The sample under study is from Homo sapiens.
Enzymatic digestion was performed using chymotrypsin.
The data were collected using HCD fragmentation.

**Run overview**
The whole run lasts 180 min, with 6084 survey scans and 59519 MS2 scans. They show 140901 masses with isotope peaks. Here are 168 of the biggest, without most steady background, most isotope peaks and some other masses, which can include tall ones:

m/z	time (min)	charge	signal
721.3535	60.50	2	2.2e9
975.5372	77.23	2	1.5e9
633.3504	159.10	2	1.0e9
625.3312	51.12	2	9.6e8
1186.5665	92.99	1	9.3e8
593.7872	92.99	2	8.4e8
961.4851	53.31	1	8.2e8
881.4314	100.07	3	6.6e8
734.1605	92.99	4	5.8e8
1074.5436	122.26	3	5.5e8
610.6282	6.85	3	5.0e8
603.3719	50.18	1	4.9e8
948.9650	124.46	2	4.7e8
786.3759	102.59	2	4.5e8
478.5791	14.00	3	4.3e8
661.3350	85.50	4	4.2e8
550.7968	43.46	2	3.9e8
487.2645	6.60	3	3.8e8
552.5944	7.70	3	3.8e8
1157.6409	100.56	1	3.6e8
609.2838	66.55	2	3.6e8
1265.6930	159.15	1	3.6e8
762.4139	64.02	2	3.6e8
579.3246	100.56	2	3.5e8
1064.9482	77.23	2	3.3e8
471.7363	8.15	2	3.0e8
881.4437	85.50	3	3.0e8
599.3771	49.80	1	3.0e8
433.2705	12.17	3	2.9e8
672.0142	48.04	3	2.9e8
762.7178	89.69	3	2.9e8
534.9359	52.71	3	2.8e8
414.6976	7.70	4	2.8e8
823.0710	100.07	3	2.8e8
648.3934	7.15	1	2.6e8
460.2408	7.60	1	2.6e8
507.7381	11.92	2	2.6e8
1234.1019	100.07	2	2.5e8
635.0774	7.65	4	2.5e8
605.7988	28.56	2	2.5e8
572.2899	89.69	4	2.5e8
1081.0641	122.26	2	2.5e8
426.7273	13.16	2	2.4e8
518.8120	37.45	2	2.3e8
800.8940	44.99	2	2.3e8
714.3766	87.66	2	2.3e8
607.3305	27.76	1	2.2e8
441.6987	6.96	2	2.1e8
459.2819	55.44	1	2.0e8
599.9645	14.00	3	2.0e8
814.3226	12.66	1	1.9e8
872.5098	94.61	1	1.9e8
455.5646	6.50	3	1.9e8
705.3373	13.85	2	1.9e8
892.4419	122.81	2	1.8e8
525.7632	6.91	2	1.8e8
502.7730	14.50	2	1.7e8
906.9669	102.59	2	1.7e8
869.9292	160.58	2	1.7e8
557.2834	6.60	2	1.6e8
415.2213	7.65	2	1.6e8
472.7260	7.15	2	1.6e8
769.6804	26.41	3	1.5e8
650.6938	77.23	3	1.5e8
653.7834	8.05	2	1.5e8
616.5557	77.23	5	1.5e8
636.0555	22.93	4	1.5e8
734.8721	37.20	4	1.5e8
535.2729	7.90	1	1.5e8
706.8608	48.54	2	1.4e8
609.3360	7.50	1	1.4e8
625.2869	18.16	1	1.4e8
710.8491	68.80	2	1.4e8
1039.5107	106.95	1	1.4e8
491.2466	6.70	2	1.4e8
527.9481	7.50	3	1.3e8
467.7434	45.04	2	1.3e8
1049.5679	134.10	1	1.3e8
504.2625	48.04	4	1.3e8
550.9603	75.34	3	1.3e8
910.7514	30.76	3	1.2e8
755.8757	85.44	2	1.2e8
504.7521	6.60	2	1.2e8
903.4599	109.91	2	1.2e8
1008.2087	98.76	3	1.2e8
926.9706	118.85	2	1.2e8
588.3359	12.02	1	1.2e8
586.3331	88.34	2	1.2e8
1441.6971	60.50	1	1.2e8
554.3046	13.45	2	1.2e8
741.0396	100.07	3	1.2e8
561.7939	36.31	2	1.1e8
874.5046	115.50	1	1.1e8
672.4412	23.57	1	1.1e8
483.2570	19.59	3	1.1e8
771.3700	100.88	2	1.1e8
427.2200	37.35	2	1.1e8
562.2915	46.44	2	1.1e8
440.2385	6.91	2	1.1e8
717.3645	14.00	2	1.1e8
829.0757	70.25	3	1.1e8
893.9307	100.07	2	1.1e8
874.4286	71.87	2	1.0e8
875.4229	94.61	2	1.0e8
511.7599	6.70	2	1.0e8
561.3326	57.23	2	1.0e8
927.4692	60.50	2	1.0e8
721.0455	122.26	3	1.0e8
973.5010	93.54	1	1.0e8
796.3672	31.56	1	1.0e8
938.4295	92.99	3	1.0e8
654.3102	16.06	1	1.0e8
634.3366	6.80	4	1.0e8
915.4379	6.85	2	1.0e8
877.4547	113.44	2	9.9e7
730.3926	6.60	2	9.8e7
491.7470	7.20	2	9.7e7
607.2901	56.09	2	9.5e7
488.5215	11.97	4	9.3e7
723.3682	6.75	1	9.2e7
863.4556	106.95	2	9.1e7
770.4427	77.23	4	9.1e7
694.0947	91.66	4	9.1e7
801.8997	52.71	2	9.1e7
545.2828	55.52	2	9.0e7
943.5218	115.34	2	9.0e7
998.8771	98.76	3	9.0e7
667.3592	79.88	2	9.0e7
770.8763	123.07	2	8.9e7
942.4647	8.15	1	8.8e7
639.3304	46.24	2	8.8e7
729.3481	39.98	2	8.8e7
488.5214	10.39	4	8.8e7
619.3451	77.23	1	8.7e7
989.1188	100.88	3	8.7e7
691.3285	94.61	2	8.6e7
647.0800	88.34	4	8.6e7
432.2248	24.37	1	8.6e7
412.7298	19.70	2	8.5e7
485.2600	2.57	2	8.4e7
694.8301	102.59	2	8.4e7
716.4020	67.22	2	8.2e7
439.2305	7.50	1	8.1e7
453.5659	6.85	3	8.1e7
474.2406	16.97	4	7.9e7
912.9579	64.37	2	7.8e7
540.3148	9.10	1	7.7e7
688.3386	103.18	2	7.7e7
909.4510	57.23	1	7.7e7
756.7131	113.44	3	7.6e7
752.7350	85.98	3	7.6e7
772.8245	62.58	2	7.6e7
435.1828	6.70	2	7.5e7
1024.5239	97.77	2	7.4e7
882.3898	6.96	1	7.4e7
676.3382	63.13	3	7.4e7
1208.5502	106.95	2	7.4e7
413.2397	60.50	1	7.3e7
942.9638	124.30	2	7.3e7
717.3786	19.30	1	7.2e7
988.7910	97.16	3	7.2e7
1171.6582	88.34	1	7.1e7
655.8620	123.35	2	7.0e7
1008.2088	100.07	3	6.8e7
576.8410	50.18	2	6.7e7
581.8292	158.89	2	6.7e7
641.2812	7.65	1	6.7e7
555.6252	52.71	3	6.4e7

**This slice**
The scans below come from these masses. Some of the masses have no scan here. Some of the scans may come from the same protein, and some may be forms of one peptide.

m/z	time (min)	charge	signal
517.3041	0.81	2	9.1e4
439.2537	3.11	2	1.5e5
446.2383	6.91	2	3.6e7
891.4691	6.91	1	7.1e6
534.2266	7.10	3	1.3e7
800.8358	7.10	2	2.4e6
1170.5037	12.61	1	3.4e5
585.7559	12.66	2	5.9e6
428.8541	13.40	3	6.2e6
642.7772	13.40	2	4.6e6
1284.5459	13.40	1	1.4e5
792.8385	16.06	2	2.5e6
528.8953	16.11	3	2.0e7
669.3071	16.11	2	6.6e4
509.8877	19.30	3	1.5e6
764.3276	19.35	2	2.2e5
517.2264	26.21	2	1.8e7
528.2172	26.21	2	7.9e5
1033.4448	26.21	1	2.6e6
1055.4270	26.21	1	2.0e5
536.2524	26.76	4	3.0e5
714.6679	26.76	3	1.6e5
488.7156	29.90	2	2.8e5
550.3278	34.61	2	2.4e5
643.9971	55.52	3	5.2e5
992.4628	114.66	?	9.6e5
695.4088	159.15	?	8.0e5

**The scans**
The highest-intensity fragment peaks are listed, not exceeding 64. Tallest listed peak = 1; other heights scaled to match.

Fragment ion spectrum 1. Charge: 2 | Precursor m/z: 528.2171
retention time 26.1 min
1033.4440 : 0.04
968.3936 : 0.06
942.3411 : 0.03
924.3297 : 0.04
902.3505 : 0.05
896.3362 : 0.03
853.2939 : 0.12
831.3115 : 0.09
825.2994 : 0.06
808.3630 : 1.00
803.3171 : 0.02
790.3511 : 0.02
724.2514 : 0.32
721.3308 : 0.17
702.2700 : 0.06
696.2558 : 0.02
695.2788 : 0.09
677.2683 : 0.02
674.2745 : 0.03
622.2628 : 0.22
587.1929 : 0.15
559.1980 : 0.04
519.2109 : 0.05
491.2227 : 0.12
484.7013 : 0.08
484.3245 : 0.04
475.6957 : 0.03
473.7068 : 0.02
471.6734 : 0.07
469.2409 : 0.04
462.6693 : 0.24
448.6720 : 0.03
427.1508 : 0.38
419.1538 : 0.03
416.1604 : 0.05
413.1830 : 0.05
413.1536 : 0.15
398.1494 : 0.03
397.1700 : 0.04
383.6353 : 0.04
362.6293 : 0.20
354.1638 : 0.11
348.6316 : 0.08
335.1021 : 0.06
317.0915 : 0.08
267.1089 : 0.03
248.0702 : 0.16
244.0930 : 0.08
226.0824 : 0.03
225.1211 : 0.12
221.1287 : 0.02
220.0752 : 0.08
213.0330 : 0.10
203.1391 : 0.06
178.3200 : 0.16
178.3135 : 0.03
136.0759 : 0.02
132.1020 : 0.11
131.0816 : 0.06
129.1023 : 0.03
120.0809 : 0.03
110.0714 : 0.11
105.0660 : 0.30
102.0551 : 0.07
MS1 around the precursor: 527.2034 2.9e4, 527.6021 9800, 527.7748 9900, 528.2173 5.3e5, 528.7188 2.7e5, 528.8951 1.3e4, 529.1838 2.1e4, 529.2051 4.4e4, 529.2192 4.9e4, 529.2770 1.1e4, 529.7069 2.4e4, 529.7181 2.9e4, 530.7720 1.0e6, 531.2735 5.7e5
Matched peaks: 808.3630 is y7+, 427.1508 is b7++, 462.6693 is b8++, 622.2628 is y5+, 721.3308 is y6+, 248.0702 is b2+, 491.2227 is y4+, 853.2939 is b7+, 110.0714 is imm. H, 354.1638 is y3+, 132.1020 is y1+, 317.0915 is b3-H2O+, 484.7013 is y8++, 220.0752 is a2+, 825.2994 is a7+, 203.1391 is y2+, 968.3936 is y8+, 335.1021 is b3+, 702.2700 is b6+, 416.1604 is b4-H2O+, 519.2109 is p-H2O++, 924.3297 is b8+, 674.2745 is a6+, 475.6957 is y8-H2O++, 896.3362 is a8+, 790.3511 is y7-H2O+
Likeliest peptide: SC(+57.02)SVMHEAL + a sodium ion in place of a proton (+21.982 Da) (site open), 90%
Source protein: Immunoglobulin gamma-1 heavy chain (P0DOX5) (or a close relative)

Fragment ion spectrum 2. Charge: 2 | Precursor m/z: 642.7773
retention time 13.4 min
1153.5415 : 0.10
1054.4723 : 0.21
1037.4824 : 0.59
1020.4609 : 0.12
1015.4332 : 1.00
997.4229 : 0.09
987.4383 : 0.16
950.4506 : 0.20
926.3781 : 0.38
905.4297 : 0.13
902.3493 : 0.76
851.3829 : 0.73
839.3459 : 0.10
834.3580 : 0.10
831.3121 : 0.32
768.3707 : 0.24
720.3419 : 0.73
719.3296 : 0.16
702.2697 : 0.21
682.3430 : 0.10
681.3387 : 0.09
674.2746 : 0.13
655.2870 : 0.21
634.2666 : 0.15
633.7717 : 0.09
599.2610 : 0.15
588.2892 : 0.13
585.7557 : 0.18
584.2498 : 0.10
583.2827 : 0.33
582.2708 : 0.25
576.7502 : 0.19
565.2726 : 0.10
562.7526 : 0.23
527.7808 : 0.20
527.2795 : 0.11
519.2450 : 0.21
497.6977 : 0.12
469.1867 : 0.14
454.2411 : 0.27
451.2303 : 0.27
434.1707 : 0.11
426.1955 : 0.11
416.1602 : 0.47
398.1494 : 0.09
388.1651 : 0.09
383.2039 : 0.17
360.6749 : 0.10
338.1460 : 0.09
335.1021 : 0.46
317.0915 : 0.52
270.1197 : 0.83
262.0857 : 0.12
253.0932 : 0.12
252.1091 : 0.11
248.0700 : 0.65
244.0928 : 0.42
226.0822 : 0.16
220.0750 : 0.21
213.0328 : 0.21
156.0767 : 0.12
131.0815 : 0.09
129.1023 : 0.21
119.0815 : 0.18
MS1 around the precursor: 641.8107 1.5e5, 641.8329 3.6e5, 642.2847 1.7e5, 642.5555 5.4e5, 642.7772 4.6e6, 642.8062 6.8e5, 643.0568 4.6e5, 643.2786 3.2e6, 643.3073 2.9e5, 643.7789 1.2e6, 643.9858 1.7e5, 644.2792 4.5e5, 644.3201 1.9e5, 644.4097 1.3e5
Compared with scan 1, the neutral mass is about 229.12 Da heavier. Shared peaks include scan 1's b2+, b3+ and b6+. Moved by the same mass: that scan's y3+ to 583.2827 (y5+ here), y4+ to 720.3419 (y6+ here), y5+ to 851.3829 (y7+ here), y6+ to 950.4506 (y8+ here), y7+ to 1037.4824 (y9+ here).
Matched peaks: 1015.4332 is b9+, 270.1197 is y2+, 902.3493 is b8+, 720.3419 is y6+, 851.3829 is y7+, 248.0700 is b2+, 1037.4824 is y9+, 317.0915 is b3-H2O+, 416.1602 is b7++, 335.1021 is b3+, 583.2827 is y5+, 831.3121 is b7+, 454.2411 is y4+, 451.2303 is int(HEAL), 702.2697 is b6+, 519.2450 is y9++, 220.0750 is a2+, 950.4506 is y8+, 576.7502 is b10++, 383.2039 is y3+, 987.4383 is a9+, 634.2666 is p-NH3++, 599.2610 is y10++, 469.1867 is int(MHEA), 674.2746 is a6+, 253.0932 is y2-NH3+, 1020.4609 is y9-NH3+, 426.1955 is y7++, 434.1707 is b4+, 252.1091 is y2-H2O+, 360.6749 is y6++, 565.2726 is y5-H2O+, 834.3580 is y7-NH3+, 398.1494 is int(MHE), 997.4229 is b9-H2O+, 338.1460 is int(HEA), 633.7717 is p-H2O++
Likeliest peptide: SC(+57.02)SVMHEALHN, 99%
Source protein: Immunoglobulin gamma-1 heavy chain (P0DOX5) (or a close relative)

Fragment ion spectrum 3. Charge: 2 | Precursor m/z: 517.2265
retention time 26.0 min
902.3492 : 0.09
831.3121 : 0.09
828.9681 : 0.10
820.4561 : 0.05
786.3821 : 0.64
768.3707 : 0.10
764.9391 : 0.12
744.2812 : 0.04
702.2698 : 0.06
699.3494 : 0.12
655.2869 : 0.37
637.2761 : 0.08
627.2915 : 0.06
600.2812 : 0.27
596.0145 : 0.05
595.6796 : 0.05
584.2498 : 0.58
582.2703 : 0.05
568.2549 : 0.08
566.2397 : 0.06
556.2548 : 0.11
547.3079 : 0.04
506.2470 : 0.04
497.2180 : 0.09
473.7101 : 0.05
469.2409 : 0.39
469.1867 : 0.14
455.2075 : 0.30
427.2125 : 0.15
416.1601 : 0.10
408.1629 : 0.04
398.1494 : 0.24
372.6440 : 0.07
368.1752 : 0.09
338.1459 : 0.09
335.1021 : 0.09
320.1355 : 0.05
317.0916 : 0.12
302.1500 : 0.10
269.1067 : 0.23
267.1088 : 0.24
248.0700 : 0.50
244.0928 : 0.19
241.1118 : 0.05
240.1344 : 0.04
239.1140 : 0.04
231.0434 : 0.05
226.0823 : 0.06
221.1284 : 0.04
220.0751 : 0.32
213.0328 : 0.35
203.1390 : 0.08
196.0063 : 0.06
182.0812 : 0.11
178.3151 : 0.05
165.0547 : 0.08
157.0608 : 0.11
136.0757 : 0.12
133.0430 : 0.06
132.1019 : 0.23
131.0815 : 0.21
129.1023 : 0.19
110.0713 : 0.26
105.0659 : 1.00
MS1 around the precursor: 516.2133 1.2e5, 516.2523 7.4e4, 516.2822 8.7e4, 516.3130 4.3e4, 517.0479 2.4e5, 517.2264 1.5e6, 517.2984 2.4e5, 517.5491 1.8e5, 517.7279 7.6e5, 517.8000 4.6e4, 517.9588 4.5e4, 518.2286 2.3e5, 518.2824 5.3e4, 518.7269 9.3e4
Relative to scan 1, this peptide measures about 21.98 Da lighter. Shared peaks include that scan's b2+, b3+, b6+, y1+ and y2+. Shifted by that mass, divided by the ion's charge: scan 1's b7+ to 831.3121, b7++ to 416.1601, b8+ to 902.3492, y4+ to 469.2409, y5+ to 600.2812.
Matched peaks: 786.3821 is y7+, 248.0700 is b2+, 469.2409 is y4+, 220.0751 is a2+, 455.2075 is int(SVMH), 600.2812 is y5+, 110.0713 is imm. H, 398.1494 is int(MHE), 132.1019 is y1+, 469.1867 is int(MHEA), 317.0916 is b3-H2O+, 699.3494 is y6+, 768.3707 is y7-H2O+, 416.1601 is b7++, 831.3121 is b7+, 338.1459 is int(HEA), 902.3492 is b8+, 335.1021 is b3+, 497.2180 is int(VMHE), 368.1752 is int(VMH), 203.1390 is y2+, 133.0430 is imm. C(cam), 702.2698 is b6+, 320.1355 is int(HEA-H2O), 582.2703 is y5-H2O+, 473.7101 is y8++
Likeliest peptide: SC(+57.02)SVMHEAL, 99%
Source protein: Immunoglobulin gamma-1 heavy chain (P0DOX5) (or a close relative)

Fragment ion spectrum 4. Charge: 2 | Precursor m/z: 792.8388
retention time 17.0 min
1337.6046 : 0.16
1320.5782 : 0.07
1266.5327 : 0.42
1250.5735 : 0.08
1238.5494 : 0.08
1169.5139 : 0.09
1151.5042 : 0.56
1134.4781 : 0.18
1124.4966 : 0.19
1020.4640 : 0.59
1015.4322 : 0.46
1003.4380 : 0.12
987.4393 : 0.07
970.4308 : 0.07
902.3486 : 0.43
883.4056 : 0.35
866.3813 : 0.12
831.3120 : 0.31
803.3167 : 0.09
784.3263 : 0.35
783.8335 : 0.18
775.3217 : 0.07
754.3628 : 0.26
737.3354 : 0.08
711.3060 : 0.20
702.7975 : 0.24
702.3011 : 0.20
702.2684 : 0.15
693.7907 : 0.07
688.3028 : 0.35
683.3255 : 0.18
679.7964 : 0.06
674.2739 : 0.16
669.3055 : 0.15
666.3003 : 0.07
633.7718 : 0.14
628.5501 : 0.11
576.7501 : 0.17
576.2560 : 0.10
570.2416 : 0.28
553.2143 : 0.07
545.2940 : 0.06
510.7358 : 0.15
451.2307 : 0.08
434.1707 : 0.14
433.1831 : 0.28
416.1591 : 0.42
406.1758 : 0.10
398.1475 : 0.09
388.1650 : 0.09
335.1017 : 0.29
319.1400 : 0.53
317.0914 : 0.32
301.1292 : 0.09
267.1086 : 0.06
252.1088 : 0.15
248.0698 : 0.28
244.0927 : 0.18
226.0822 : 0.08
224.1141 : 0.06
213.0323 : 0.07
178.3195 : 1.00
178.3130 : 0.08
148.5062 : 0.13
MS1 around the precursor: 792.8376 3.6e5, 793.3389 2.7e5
Against scan 2, the neutral mass is about 300.12 Da heavier. Shared peaks include that scan's b3+, b4+, b6+, b7+, b7++, b8+, b9+ and b10++. Moved by the same mass: scan 2's y2+ to 570.2416 (y4+ here), y3+ to 683.3255 (y5+ here), y4+ to 754.3628 (y6+ here), y5+ to 883.4056 (y7+ here), y6+ to 1020.4640 (y8+ here).
Matched peaks: 1020.4640 is y8+, 1151.5042 is y9+, 319.1400 is y2+, 1015.4322 is b9+, 902.3486 is b8+, 1266.5327 is b11+, 416.1591 is b7++, 883.4056 is y7+, 784.3263 is p-NH3++, 317.0914 is b3-H2O+, 831.3120 is b7+, 335.1017 is b3+, 433.1831 is y3+, 570.2416 is y4+, 248.0698 is b2+, 754.3628 is y6+, 702.7975 is b12++ isotope, 702.3011 is b12++, 1134.4781 is b10-H2O+, 683.3255 is y5+, 783.8335 is p-H2O++, 576.7501 is b10++, 1337.6046 is y11+, 674.2739 is a6+, 669.3055 is y11++, 702.2684 is b6+, 252.1088 is int(HN), 510.7358 is y8++, 434.1707 is b4+, 633.7718 is b11++, 1003.4380 is y8-NH3+, 866.3813 is y7-NH3+, 576.2560 is y9++, 406.1758 is a4+, 301.1292 is y2-H2O+, 803.3167 is a7+, 398.1475 is int(MHE), 737.3354 is y6-NH3+, 451.2307 is int(HEAL), 1250.5735 is y10+, 553.2143 is y4-NH3+, 693.7907 is b12-NH3++, 666.3003 is y5-NH3+, 987.4393 is a9+, 1320.5782 is y11-NH3+, 267.1086 is int(HE), 224.1141 is int(HN-CO)
Likeliest peptide: SC(+57.02)SVMHEALHNHY, 99%
Source protein: Immunoglobulin gamma-1 heavy chain (P0DOX5) (or a close relative)

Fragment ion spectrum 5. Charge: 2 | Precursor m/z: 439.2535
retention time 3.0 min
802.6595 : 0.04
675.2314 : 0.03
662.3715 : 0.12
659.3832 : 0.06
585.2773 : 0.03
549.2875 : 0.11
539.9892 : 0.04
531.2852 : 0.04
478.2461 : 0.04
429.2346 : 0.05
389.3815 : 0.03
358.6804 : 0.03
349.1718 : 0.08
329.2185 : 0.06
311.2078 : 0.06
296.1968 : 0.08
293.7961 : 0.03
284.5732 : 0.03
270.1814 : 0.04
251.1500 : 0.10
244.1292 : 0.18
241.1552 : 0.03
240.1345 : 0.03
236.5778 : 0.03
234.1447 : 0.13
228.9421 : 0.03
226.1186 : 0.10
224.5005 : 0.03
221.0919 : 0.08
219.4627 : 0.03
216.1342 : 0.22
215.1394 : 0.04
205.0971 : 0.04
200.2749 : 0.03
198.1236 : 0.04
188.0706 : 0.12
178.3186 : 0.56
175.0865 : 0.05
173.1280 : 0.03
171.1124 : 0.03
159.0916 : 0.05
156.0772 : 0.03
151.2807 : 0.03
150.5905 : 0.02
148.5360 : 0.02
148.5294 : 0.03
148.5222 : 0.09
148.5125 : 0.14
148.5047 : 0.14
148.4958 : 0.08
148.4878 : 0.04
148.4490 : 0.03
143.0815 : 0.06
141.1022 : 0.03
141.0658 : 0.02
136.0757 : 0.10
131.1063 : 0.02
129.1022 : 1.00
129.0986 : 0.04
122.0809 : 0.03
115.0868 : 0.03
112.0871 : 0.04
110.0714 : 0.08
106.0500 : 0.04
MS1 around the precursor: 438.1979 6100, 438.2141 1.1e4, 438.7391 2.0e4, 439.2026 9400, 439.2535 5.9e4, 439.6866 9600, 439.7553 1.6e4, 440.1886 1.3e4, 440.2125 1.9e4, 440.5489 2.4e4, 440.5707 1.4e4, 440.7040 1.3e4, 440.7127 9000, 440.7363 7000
Matched peaks: 216.1342 is b2+, 234.1447 is y2+, 662.3715 is y6+, 549.2875 is y5+, 349.1718 is y3+, 329.2185 is b3+, 311.2078 is b3-H2O+, 106.0500 is y1+, 198.1236 is b2-H2O+
Likeliest peptide: SKLTVDKS, 99%
Source protein: Immunoglobulin gamma-1 heavy chain (P0DOX5) (or a close relative)

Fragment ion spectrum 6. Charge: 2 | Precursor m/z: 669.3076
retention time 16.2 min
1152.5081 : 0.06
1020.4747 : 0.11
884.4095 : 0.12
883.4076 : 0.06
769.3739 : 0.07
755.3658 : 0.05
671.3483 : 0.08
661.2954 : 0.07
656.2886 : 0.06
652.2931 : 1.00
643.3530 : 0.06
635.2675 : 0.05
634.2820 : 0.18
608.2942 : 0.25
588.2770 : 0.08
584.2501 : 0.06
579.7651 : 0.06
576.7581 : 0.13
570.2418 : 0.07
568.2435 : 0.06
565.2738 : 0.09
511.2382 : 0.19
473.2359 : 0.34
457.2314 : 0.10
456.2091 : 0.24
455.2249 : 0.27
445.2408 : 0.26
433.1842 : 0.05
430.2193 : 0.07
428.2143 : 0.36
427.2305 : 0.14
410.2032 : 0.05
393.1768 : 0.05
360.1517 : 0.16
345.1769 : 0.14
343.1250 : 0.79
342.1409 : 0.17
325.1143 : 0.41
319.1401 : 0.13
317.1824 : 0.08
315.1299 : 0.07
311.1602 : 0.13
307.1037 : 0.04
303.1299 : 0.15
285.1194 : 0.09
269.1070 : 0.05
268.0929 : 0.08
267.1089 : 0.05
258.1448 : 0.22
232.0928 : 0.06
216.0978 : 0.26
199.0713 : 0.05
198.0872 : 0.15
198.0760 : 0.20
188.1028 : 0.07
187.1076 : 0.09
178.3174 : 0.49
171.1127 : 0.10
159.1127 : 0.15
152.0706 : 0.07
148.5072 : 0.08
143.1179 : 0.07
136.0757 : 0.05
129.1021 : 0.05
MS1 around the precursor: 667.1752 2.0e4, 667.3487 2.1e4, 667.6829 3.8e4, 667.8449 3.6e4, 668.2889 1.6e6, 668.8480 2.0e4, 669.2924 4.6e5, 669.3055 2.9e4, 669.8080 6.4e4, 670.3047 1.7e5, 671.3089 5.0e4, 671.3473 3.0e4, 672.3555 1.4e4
Against scan 4, the neutral mass is about 247.06 Da lighter. Shared peaks include that scan's y2+, y3+, y4+, y7+ and y8+. Shifted by that mass: scan 4's b4+ to 187.1076 (b2+ here), b7+ to 584.2501 (b5+ here).
Matched peaks: 159.1127 is a2+, 319.1401 is y2+, 1020.4747 is y8+, 187.1076 is b2+, 570.2418 is y4+, 883.4076 is y7+, 584.2501 is b5+, 433.1842 is y3+, 136.0757 is imm. Y
Likeliest peptide: SVMHEALHNHY, 90%
Source protein: Immunoglobulin gamma-1 heavy chain (P0DOX5) (or a close relative)

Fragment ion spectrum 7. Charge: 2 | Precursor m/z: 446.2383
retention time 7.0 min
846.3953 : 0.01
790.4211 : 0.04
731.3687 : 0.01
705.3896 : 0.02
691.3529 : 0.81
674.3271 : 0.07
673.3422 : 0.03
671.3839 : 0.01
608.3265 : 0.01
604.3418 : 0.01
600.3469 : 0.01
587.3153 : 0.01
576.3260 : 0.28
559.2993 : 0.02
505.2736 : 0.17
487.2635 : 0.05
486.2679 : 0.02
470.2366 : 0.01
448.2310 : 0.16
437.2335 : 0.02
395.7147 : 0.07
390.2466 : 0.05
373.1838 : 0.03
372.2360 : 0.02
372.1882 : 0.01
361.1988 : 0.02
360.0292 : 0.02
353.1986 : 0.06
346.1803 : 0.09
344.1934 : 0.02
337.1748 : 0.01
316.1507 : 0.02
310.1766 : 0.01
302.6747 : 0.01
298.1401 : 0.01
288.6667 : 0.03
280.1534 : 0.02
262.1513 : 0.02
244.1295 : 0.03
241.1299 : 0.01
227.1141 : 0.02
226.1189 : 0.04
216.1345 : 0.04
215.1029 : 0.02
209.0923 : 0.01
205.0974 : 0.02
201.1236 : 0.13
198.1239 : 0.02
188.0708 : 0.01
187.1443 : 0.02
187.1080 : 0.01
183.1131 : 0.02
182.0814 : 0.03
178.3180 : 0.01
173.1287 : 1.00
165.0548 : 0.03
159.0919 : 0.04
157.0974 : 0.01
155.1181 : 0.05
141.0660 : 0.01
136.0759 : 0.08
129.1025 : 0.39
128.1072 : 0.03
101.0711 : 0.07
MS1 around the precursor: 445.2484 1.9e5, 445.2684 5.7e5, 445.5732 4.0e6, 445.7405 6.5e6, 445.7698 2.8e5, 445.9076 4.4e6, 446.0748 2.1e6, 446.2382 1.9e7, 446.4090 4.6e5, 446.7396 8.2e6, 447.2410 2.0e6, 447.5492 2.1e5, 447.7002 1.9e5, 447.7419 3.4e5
Matched peaks: 173.1287 is a2+, 691.3529 is y5+, 576.3260 is y4+, 448.2310 is y3+, 201.1236 is b2+, 346.1803 is y5++, 395.7147 is y6++, 674.3271 is y5-NH3+, 487.2635 is int(DKSR), 790.4211 is y6+, 159.0919 is imm. W, 216.1345 is int(KS), 244.1295 is int(DK), 288.6667 is y4++, 673.3422 is y5-H2O+, 344.1934 is b6++, 198.1239 is int(KS-H2O), 280.1534 is y4-NH3++, 437.2335 is p-H2O++, 183.1131 is b2-H2O+, 205.0974 is y1+, 559.2993 is y4-NH3+, 372.2360 is int(KSR), 361.1988 is y2+, 215.1029 is int(VD), 316.1507 is b3+, 298.1401 is b3-H2O+, 337.1748 is y5-H2O++, 187.1080 is int(VD-CO)
Likeliest peptide: TVDKSRW, 99%
Source protein: Immunoglobulin gamma-1 heavy chain (P0DOX5) (or a close relative)

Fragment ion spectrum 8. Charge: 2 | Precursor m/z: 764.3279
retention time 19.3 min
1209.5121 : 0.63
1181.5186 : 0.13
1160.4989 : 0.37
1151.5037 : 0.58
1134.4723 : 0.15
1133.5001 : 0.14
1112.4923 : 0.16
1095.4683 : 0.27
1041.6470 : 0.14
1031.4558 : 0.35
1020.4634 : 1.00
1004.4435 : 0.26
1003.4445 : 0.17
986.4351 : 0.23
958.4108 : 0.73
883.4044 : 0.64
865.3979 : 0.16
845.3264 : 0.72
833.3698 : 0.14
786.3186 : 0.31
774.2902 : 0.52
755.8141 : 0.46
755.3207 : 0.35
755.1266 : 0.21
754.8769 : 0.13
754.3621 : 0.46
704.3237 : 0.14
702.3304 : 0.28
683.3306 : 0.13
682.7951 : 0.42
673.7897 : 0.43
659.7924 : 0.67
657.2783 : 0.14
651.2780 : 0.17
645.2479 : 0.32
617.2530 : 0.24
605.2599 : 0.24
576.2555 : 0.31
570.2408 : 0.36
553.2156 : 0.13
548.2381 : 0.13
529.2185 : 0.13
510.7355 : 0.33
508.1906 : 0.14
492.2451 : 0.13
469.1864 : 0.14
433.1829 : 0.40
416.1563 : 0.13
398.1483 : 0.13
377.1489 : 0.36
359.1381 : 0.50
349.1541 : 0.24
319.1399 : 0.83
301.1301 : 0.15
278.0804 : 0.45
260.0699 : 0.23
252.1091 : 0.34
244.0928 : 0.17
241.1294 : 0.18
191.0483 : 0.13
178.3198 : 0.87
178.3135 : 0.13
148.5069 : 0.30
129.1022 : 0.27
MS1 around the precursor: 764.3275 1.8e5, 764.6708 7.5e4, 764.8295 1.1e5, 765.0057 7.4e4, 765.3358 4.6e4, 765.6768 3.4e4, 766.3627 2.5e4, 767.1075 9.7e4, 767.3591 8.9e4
Compared with scan 4, the neutral mass is about 57.02 Da lighter. Recurring here: scan 4's y4+, y5+, y6+, y7+, y8+, y8++, y9+ and y9++. Shifted by that mass: that scan's b2+ to 191.0483, b3+ to 278.0804, b4+ to 377.1489, b6+ to 645.2479, b7+ to 774.2902.
Matched peaks: 1020.4634 is y8+, 319.1399 is y2+, 958.4108 is b9+, 845.3264 is b8+, 883.4044 is y7+, 1209.5121 is b11+, 1151.5037 is y9+, 774.2902 is b7+, 359.1381 is b4-H2O+, 754.3621 is y6+, 755.8141 is p-NH3++, 278.0804 is b3+, 673.7897 is b12++, 433.1829 is y3+, 377.1489 is b4+, 570.2408 is y4+, 755.3207 is p-H2O++, 252.1091 is int(HN), 510.7355 is y8++, 645.2479 is b6+, 576.2555 is y9++, 1095.4683 is b10+, 349.1541 is a4+, 617.2530 is a6+, 605.2599 is b11++, 260.0699 is b3-H2O+, 1003.4445 is y8-NH3+, 865.3979 is y7-H2O+, 301.1301 is y2-H2O+, 1134.4723 is y9-NH3+, 1133.5001 is y9-H2O+, 508.1906 is b5+, 469.1864 is int(MHEA), 683.3306 is y5+, 548.2381 is b10++, 416.1563 is y3-NH3+, 553.2156 is y4-NH3+, 398.1483 is int(MHE), 1181.5186 is a11+, 191.0483 is b2+
Likeliest peptide: SCSVMHEALHNHY, 99%
Source protein: Immunoglobulin gamma-1 heavy chain (P0DOX5) (or a close relative)

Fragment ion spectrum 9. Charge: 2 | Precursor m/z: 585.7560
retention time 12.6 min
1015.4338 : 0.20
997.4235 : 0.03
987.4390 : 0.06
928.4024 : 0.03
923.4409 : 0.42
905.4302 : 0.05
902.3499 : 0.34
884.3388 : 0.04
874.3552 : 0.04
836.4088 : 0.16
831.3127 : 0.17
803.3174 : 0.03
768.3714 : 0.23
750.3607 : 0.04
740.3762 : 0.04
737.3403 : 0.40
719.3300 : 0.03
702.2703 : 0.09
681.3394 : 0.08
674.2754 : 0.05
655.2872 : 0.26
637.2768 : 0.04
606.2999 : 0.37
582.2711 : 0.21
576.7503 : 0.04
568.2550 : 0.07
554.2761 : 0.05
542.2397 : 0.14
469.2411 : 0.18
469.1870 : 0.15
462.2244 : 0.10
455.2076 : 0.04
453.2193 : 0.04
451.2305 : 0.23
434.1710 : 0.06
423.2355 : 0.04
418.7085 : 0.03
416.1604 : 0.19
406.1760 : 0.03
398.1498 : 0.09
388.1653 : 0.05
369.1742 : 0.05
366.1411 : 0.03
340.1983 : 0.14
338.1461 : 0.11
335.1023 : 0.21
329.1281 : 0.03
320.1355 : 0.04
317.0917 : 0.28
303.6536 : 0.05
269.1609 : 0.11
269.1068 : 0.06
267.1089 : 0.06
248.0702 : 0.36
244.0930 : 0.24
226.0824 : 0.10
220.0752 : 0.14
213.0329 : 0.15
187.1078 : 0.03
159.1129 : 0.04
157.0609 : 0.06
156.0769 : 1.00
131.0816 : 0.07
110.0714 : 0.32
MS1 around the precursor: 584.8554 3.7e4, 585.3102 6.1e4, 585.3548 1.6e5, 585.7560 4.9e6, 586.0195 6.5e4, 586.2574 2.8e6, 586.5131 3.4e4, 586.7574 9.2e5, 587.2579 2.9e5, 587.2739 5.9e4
Relative to scan 2, this peptide measures about 114.04 Da lighter. Recurring here: that scan's b2+, b3+, b4+, b6+, b7+, b7++, b8+ and b9+. Moved by the same mass: that scan's y2+ to 156.0769 (y1+ here), y3+ to 269.1609 (y2+ here), y4+ to 340.1983 (y3+ here), y5+ to 469.2411 (y4+ here), y6+ to 606.2999 (y5+ here).
Matched peaks: 156.0769 is y1+, 923.4409 is y8+, 737.3403 is y6+, 606.2999 is y5+, 248.0702 is b2+, 902.3499 is b8+, 110.0714 is imm. H, 317.0917 is b3-H2O+, 451.2305 is y4-H2O+, 335.1023 is b3+, 1015.4338 is b9+, 416.1604 is b7++, 469.2411 is y4+, 831.3127 is b7+, 836.4088 is y7+, 469.1870 is int(MHEA), 220.0752 is a2+, 340.1983 is y3+, 542.2397 is y9++, 338.1461 is int(HEA), 269.1609 is y2+, 462.2244 is y8++, 398.1498 is int(MHE), 702.2703 is b6+, 267.1089 is int(HE), 434.1710 is b4+, 269.1068 is int(MH), 987.4390 is a9+, 674.2754 is a6+, 369.1742 is y6++, 905.4302 is y8-H2O+, 303.6536 is y5++, 455.2076 is int(SVMH), 576.7503 is p-H2O++, 453.2193 is y8-H2O++, 320.1355 is int(HEA-H2O), 159.1129 is int(SV-CO), 884.3388 is b8-H2O+, 874.3552 is a8+, 406.1760 is a4+, 418.7085 is y7++, 997.4235 is b9-H2O+, 719.3300 is y6-H2O+, 187.1078 is int(SV), 803.3174 is a7+
Likeliest peptide: SC(+57.02)SVMHEALH, 99%
Source protein: Immunoglobulin gamma-1 heavy chain (P0DOX5) (or a close relative)

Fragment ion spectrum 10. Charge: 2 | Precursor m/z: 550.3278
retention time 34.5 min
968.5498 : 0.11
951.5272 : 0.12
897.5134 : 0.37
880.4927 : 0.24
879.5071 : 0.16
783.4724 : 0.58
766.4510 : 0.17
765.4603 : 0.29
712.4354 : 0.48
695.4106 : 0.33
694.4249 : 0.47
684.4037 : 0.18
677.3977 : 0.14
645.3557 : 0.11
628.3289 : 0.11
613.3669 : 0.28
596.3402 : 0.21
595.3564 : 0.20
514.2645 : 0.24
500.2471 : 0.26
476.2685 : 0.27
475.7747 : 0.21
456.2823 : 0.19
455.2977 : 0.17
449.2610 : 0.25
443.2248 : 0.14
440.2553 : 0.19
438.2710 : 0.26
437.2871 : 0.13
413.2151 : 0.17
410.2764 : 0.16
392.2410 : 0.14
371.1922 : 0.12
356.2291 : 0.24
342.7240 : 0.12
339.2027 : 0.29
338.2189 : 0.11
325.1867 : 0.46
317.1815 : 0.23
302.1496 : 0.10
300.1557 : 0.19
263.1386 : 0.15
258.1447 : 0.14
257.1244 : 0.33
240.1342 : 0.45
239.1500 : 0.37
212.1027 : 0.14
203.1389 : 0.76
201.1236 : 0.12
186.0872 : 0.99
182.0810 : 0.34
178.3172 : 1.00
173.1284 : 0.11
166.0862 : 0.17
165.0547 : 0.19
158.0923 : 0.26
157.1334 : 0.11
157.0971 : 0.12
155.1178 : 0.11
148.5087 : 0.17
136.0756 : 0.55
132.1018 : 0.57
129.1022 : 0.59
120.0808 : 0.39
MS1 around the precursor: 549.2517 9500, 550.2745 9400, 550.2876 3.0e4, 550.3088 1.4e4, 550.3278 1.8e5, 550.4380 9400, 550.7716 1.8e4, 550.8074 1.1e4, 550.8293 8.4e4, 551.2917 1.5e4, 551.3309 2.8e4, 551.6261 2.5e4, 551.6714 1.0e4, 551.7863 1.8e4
Matched peaks: 186.0872 is int(AN), 203.1389 is y2+, 129.1022 is int(GV-CO), 783.4724 is b8+, 132.1018 is y1+, 712.4354 is b7+, 694.4249 is b7-H2O+, 240.1342 is b2-NH3+, 897.5134 is b9+, 239.1500 is b2-H2O+, 695.4106 is b7-NH3+, 257.1244 is int(ANA), 339.2027 is b3-NH3+, 765.4603 is b8-H2O+, 613.3669 is b6+, 476.2685 is b10-NH3++, 158.0923 is int(AN-CO), 438.2710 is b4-NH3+, 449.2610 is b9++, 880.4927 is b9-NH3+, 356.2291 is b3+, 317.1815 is y3+, 596.3402 is b6-NH3+, 475.7747 is b10-H2O++, 595.3564 is b6-H2O+, 300.1557 is y3-NH3+, 440.2553 is b9-H2O++, 455.2977 is b4+, 766.4510 is b8-NH3+, 879.5071 is b9-H2O+, 392.2410 is b8++, 258.1447 is int(VTG), 437.2871 is b4-H2O+, 201.1236 is int(VT), 371.1922 is y4-NH3+, 951.5272 is b10-NH3+, 157.0971 is int(GV), 173.1284 is int(VT-CO), 338.2189 is b3-H2O+, 628.3289 is y7-NH3+, 968.5498 is b10+, 645.3557 is y7+
Likeliest peptide: QKVVTGVANAL, 99%
Source protein: Hemoglobin fetal subunit beta (P02081, Bos taurus) (or a close relative), a common contaminant

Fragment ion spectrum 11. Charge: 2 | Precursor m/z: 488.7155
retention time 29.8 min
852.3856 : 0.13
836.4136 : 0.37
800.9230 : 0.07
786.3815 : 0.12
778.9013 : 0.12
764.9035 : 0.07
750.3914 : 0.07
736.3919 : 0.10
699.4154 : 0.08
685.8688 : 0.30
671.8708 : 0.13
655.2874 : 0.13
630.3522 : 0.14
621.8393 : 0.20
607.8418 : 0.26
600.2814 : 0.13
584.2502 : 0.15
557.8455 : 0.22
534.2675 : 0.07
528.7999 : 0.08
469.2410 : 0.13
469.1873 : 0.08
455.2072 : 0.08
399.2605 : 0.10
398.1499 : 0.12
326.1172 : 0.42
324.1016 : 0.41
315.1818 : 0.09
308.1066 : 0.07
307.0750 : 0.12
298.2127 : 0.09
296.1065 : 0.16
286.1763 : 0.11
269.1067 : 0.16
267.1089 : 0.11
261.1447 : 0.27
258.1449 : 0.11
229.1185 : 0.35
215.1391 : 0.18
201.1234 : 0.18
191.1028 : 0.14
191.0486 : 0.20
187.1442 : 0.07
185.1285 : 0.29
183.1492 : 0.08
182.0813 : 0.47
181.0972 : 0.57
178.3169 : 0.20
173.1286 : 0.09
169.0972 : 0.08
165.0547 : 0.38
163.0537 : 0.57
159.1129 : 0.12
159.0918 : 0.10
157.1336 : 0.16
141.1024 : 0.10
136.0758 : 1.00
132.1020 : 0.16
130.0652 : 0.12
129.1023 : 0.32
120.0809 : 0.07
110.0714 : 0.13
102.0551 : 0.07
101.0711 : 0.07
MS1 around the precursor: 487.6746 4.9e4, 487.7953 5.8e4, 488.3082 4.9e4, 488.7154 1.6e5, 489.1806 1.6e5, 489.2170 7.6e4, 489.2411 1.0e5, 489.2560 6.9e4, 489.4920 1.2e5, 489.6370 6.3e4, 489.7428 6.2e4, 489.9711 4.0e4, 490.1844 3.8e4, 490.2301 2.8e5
Relative to scan 3, the neutral mass is about 57.02 Da lighter. Shared peaks include scan 3's y1+, y4+, y5+ and y7+. Moved by the same mass: scan 3's b2+ to 191.0486.
Matched peaks: 163.0537 is a2+, 185.1285 is y2-H2O+, 191.0486 is b2+, 132.1020 is y1+, 110.0714 is imm. H, 600.2814 is y5+, 469.2410 is y4+, 786.3815 is y7+, 102.0551 is imm. E
Likeliest peptide: SCSVMHEAL, 65%
Source protein: Immunoglobulin gamma-1 heavy chain (P0DOX5) (or a close relative), if the peptide is right

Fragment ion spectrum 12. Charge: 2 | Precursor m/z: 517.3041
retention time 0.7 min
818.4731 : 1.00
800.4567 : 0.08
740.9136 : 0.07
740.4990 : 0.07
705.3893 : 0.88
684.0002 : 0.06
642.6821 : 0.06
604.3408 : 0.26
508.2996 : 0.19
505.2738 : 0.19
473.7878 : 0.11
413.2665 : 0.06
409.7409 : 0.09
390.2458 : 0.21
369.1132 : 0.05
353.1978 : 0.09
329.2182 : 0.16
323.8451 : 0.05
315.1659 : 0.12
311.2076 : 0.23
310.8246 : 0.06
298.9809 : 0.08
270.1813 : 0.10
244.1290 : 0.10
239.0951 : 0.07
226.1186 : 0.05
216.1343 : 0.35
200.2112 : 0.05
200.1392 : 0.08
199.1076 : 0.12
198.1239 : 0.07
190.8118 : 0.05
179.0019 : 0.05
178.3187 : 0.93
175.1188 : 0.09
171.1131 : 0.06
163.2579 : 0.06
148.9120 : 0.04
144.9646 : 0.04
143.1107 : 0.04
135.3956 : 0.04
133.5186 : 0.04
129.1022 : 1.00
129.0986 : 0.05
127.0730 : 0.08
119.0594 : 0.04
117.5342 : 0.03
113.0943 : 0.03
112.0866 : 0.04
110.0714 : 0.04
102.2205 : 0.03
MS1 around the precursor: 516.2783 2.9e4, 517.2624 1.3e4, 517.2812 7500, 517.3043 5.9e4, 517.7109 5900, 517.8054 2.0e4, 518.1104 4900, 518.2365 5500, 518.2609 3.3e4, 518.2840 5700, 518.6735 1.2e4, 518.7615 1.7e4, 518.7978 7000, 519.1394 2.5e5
Against scan 5, the neutral mass is about 156.10 Da heavier. Recurring here: that scan's b2+ and b3+. Shifted by that mass: that scan's y2+ to 390.2458 (y3+ here), y3+ to 505.2738 (y4+ here), y5+ to 705.3893 (y6+ here), y6+ to 818.4731 (y7+ here).
Matched peaks: 818.4731 is y7+, 705.3893 is y6+, 216.1343 is b2+, 604.3408 is y5+, 311.2076 is b3-H2O+, 390.2458 is y3+, 505.2738 is y4+, 508.2996 is p-H2O++, 329.2182 is b3+, 199.1076 is b2-NH3+, 473.7878 is y8++, 244.1290 is int(DK), 409.7409 is y7++, 353.1978 is y6++, 175.1188 is y1+, 800.4567 is y7-H2O+, 198.1239 is b2-H2O+, 112.0866 is imm. R-NH3
Likeliest peptide: SKLTVDKSR, 99%
Source protein: Immunoglobulin gamma-1 heavy chain (P0DOX5) (or a close relative)

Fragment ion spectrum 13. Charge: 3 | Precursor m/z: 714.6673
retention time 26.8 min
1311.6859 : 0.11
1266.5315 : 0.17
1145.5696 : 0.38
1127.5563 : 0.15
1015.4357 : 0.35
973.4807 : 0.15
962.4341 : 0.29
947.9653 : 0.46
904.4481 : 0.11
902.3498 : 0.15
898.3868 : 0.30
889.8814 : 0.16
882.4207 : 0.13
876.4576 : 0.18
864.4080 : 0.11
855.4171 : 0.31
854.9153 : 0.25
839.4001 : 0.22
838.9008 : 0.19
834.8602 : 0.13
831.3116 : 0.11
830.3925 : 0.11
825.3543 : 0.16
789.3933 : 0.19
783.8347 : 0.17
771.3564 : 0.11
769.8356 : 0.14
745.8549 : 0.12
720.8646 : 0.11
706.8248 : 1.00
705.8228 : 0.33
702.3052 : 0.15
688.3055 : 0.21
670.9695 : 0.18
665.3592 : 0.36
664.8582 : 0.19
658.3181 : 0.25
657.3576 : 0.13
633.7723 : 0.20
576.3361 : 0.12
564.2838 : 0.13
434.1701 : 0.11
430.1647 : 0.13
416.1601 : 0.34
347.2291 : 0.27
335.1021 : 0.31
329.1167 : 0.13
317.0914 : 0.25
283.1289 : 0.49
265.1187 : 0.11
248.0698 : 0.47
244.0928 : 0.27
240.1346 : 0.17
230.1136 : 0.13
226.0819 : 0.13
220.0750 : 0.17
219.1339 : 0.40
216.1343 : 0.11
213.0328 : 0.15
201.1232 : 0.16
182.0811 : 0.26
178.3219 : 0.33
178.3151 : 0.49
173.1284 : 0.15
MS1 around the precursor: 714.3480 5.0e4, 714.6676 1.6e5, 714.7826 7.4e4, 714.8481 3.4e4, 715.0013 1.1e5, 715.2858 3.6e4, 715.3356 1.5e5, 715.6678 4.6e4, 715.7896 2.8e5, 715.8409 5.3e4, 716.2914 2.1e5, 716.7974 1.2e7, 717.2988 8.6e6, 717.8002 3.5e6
Against scan 4, the neutral mass is about 557.32 Da heavier. Shared peaks include that scan's b4+, b7+, b7++, b8+, b9+, b11+, b11++ and b12++. Shifted by that mass, divided by the ion's charge: scan 4's y2+ to 876.4576 (y7+ here), y4+ to 1127.5563 (y9+ here), y6+ to 1311.6859 (y11+ here), y8++ to 789.3933 (y13++ here), y9++ to 854.9153 (y14++ here).
Matched peaks: 248.0698 is b2+, 947.9653 is y16++, 219.1339 is y2+, 1015.4357 is b9+, 416.1601 is b7++, 855.4171 is y14++ isotope, 335.1021 is b3+, 898.3868 is b15++, 962.4341 is b16++, 347.2291 is y3+, 317.0914 is b3-H2O+, 854.9153 is y14++, 633.7723 is b11++, 789.3933 is y13++, 876.4576 is y7+, 783.8347 is b13++, 220.0750 is a2+, 1266.5315 is b11+, 201.1232 is y2-H2O+, 825.3543 is b14-H2O++, 702.3052 is b12++, 902.3498 is b8+, 973.4807 is y8-NH3+, 1127.5563 is y9+, 230.1136 is int(TQ), 564.2838 is y9++, 576.3361 is y5+, 904.4481 is y15++, 720.8646 is y12++, 1311.6859 is y11+, 265.1187 is int(YT), 831.3116 is b7+, 216.1343 is int(KS), 434.1701 is b4+
Likeliest peptide: SC(+57.02)SVMHEALHNHYTQKSL, 99%
Source protein: Immunoglobulin gamma-1 heavy chain (P0DOX5) (or a close relative)

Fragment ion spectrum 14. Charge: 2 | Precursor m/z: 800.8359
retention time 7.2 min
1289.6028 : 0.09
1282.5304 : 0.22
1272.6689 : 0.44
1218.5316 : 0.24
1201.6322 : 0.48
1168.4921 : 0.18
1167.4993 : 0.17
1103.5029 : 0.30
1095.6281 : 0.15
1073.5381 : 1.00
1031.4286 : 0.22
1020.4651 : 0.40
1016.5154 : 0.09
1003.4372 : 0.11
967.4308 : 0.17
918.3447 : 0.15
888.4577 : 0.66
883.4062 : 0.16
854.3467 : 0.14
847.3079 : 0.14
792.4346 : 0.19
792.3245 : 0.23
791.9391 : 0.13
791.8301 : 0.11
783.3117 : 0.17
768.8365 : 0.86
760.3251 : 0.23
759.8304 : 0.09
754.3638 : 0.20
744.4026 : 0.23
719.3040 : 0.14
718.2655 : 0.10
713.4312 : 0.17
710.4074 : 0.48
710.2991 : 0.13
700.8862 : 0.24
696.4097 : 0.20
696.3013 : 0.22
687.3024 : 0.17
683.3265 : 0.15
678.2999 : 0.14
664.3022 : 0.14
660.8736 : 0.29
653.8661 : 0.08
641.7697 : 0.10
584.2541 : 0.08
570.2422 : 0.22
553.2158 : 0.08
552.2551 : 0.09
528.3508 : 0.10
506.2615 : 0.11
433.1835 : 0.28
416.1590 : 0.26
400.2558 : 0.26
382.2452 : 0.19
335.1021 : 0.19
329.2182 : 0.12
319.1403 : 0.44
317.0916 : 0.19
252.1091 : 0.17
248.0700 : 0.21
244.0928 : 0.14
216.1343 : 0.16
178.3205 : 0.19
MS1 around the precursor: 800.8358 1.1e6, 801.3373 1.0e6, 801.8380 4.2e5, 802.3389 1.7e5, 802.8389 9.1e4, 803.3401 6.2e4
Against scan 4, the neutral mass is about 15.99 Da heavier. The peaks in common include scan 4's b3+, y2+, y3+, y4+, y5+, y6+, y7+ and y8+. Shifted by that mass: scan 4's b6+ to 718.2655, b7+ to 847.3079, b8+ to 918.3447, b9+ to 1031.4286, b11+ to 1282.5304.
Matched peaks: 768.8365 is p-CH4SO++, 319.1403 is y2+, 1020.4651 is y8+, 1103.5029 is y9-CH4SO+, 433.1835 is y3+, 416.1590 is b4-H2O+, 1218.5316 is b11-CH4SO+, 792.3245 is p-NH3++, 570.2422 is y4+, 1282.5304 is b11+, 1031.4286 is b9+, 248.0700 is b2+, 754.3638 is y6+, 335.1021 is b3+, 317.0916 is b3-H2O+, 1168.4921 is b10+, 783.3117 is b7-CH4SO+, 967.4308 is b9-CH4SO+, 1167.4993 is y9+, 883.4062 is y7+, 918.3447 is b8+, 683.3265 is y5+, 847.3079 is b7+, 854.3467 is b8-CH4SO+, 710.2991 is b12++, 791.8301 is p-H2O++, 1003.4372 is y8-NH3+, 641.7697 is b11++, 718.2655 is b6+, 1289.6028 is y11-CH4SO+, 552.2551 is y9-CH4SO++, 584.2541 is y9++, 553.2158 is y4-NH3+
Likeliest peptide: SC(+57.02)SVM(+15.99)HEALHNHY, 99%
Source protein: Immunoglobulin gamma-1 heavy chain (P0DOX5) (or a close relative)

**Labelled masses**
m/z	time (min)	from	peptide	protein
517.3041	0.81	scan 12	SKLTVDKSR	Immunoglobulin gamma-1 heavy chain (P0DOX5) (or a close relative)
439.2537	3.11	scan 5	SKLTVDKS	Immunoglobulin gamma-1 heavy chain (P0DOX5) (or a close relative)
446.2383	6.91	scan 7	TVDKSRW	Immunoglobulin gamma-1 heavy chain (P0DOX5) (or a close relative)
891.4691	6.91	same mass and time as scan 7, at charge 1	TVDKSRW	Immunoglobulin gamma-1 heavy chain (P0DOX5) (or a close relative)
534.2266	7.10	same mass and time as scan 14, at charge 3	SC(+57.02)SVM(+15.99)HEALHNHY	Immunoglobulin gamma-1 heavy chain (P0DOX5) (or a close relative)
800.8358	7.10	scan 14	SC(+57.02)SVM(+15.99)HEALHNHY	Immunoglobulin gamma-1 heavy chain (P0DOX5) (or a close relative)
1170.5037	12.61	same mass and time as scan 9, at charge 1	SC(+57.02)SVMHEALH	Immunoglobulin gamma-1 heavy chain (P0DOX5) (or a close relative)
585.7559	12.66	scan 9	SC(+57.02)SVMHEALH	Immunoglobulin gamma-1 heavy chain (P0DOX5) (or a close relative)
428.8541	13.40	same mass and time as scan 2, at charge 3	SC(+57.02)SVMHEALHN	Immunoglobulin gamma-1 heavy chain (P0DOX5) (or a close relative)
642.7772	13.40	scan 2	SC(+57.02)SVMHEALHN	Immunoglobulin gamma-1 heavy chain (P0DOX5) (or a close relative)
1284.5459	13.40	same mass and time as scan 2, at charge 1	SC(+57.02)SVMHEALHN	Immunoglobulin gamma-1 heavy chain (P0DOX5) (or a close relative)
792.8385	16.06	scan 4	SC(+57.02)SVMHEALHNHY	Immunoglobulin gamma-1 heavy chain (P0DOX5) (or a close relative)
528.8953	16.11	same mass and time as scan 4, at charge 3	SC(+57.02)SVMHEALHNHY	Immunoglobulin gamma-1 heavy chain (P0DOX5) (or a close relative)
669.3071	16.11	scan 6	SVMHEALHNHY	Immunoglobulin gamma-1 heavy chain (P0DOX5) (or a close relative)
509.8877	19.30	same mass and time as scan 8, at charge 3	SCSVMHEALHNHY	Immunoglobulin gamma-1 heavy chain (P0DOX5) (or a close relative)
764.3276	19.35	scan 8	SCSVMHEALHNHY	Immunoglobulin gamma-1 heavy chain (P0DOX5) (or a close relative)
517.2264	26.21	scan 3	SC(+57.02)SVMHEAL	Immunoglobulin gamma-1 heavy chain (P0DOX5) (or a close relative)
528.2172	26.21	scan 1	SC(+57.02)SVMHEAL plus a sodium ion in place of a proton (+21.982 Da), site not determined	Immunoglobulin gamma-1 heavy chain (P0DOX5) (or a close relative)
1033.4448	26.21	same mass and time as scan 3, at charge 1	SC(+57.02)SVMHEAL	Immunoglobulin gamma-1 heavy chain (P0DOX5) (or a close relative)
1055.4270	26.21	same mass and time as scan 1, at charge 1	SC(+57.02)SVMHEAL with a sodium ion in place of a proton (+21.982 Da) (unlocalised)	Immunoglobulin gamma-1 heavy chain (P0DOX5) (or a close relative)
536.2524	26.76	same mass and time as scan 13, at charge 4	SC(+57.02)SVMHEALHNHYTQKSL	Immunoglobulin gamma-1 heavy chain (P0DOX5) (or a close relative)
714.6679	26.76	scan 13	SC(+57.02)SVMHEALHNHYTQKSL	Immunoglobulin gamma-1 heavy chain (P0DOX5) (or a close relative)
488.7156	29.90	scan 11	SCSVMHEAL (uncertain)	Immunoglobulin gamma-1 heavy chain (P0DOX5) (or a close relative), if the peptide is right
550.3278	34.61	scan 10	QKVVTGVANAL	Hemoglobin fetal subunit beta (P02081) of Bos taurus (or a close relative), a contaminant
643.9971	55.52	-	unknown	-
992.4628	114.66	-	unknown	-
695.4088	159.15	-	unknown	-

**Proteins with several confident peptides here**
- Scans 1, 2, 3, 4, 5, 6, 7, 8, 9, 12, 13 and 14: 9 peptides of Immunoglobulin gamma-1 heavy chain (P0DOX5). These scans cover residues 410-419 and 426-443 of its 449 residues. Each could also come from a close relative. Scan 11 may belong here too.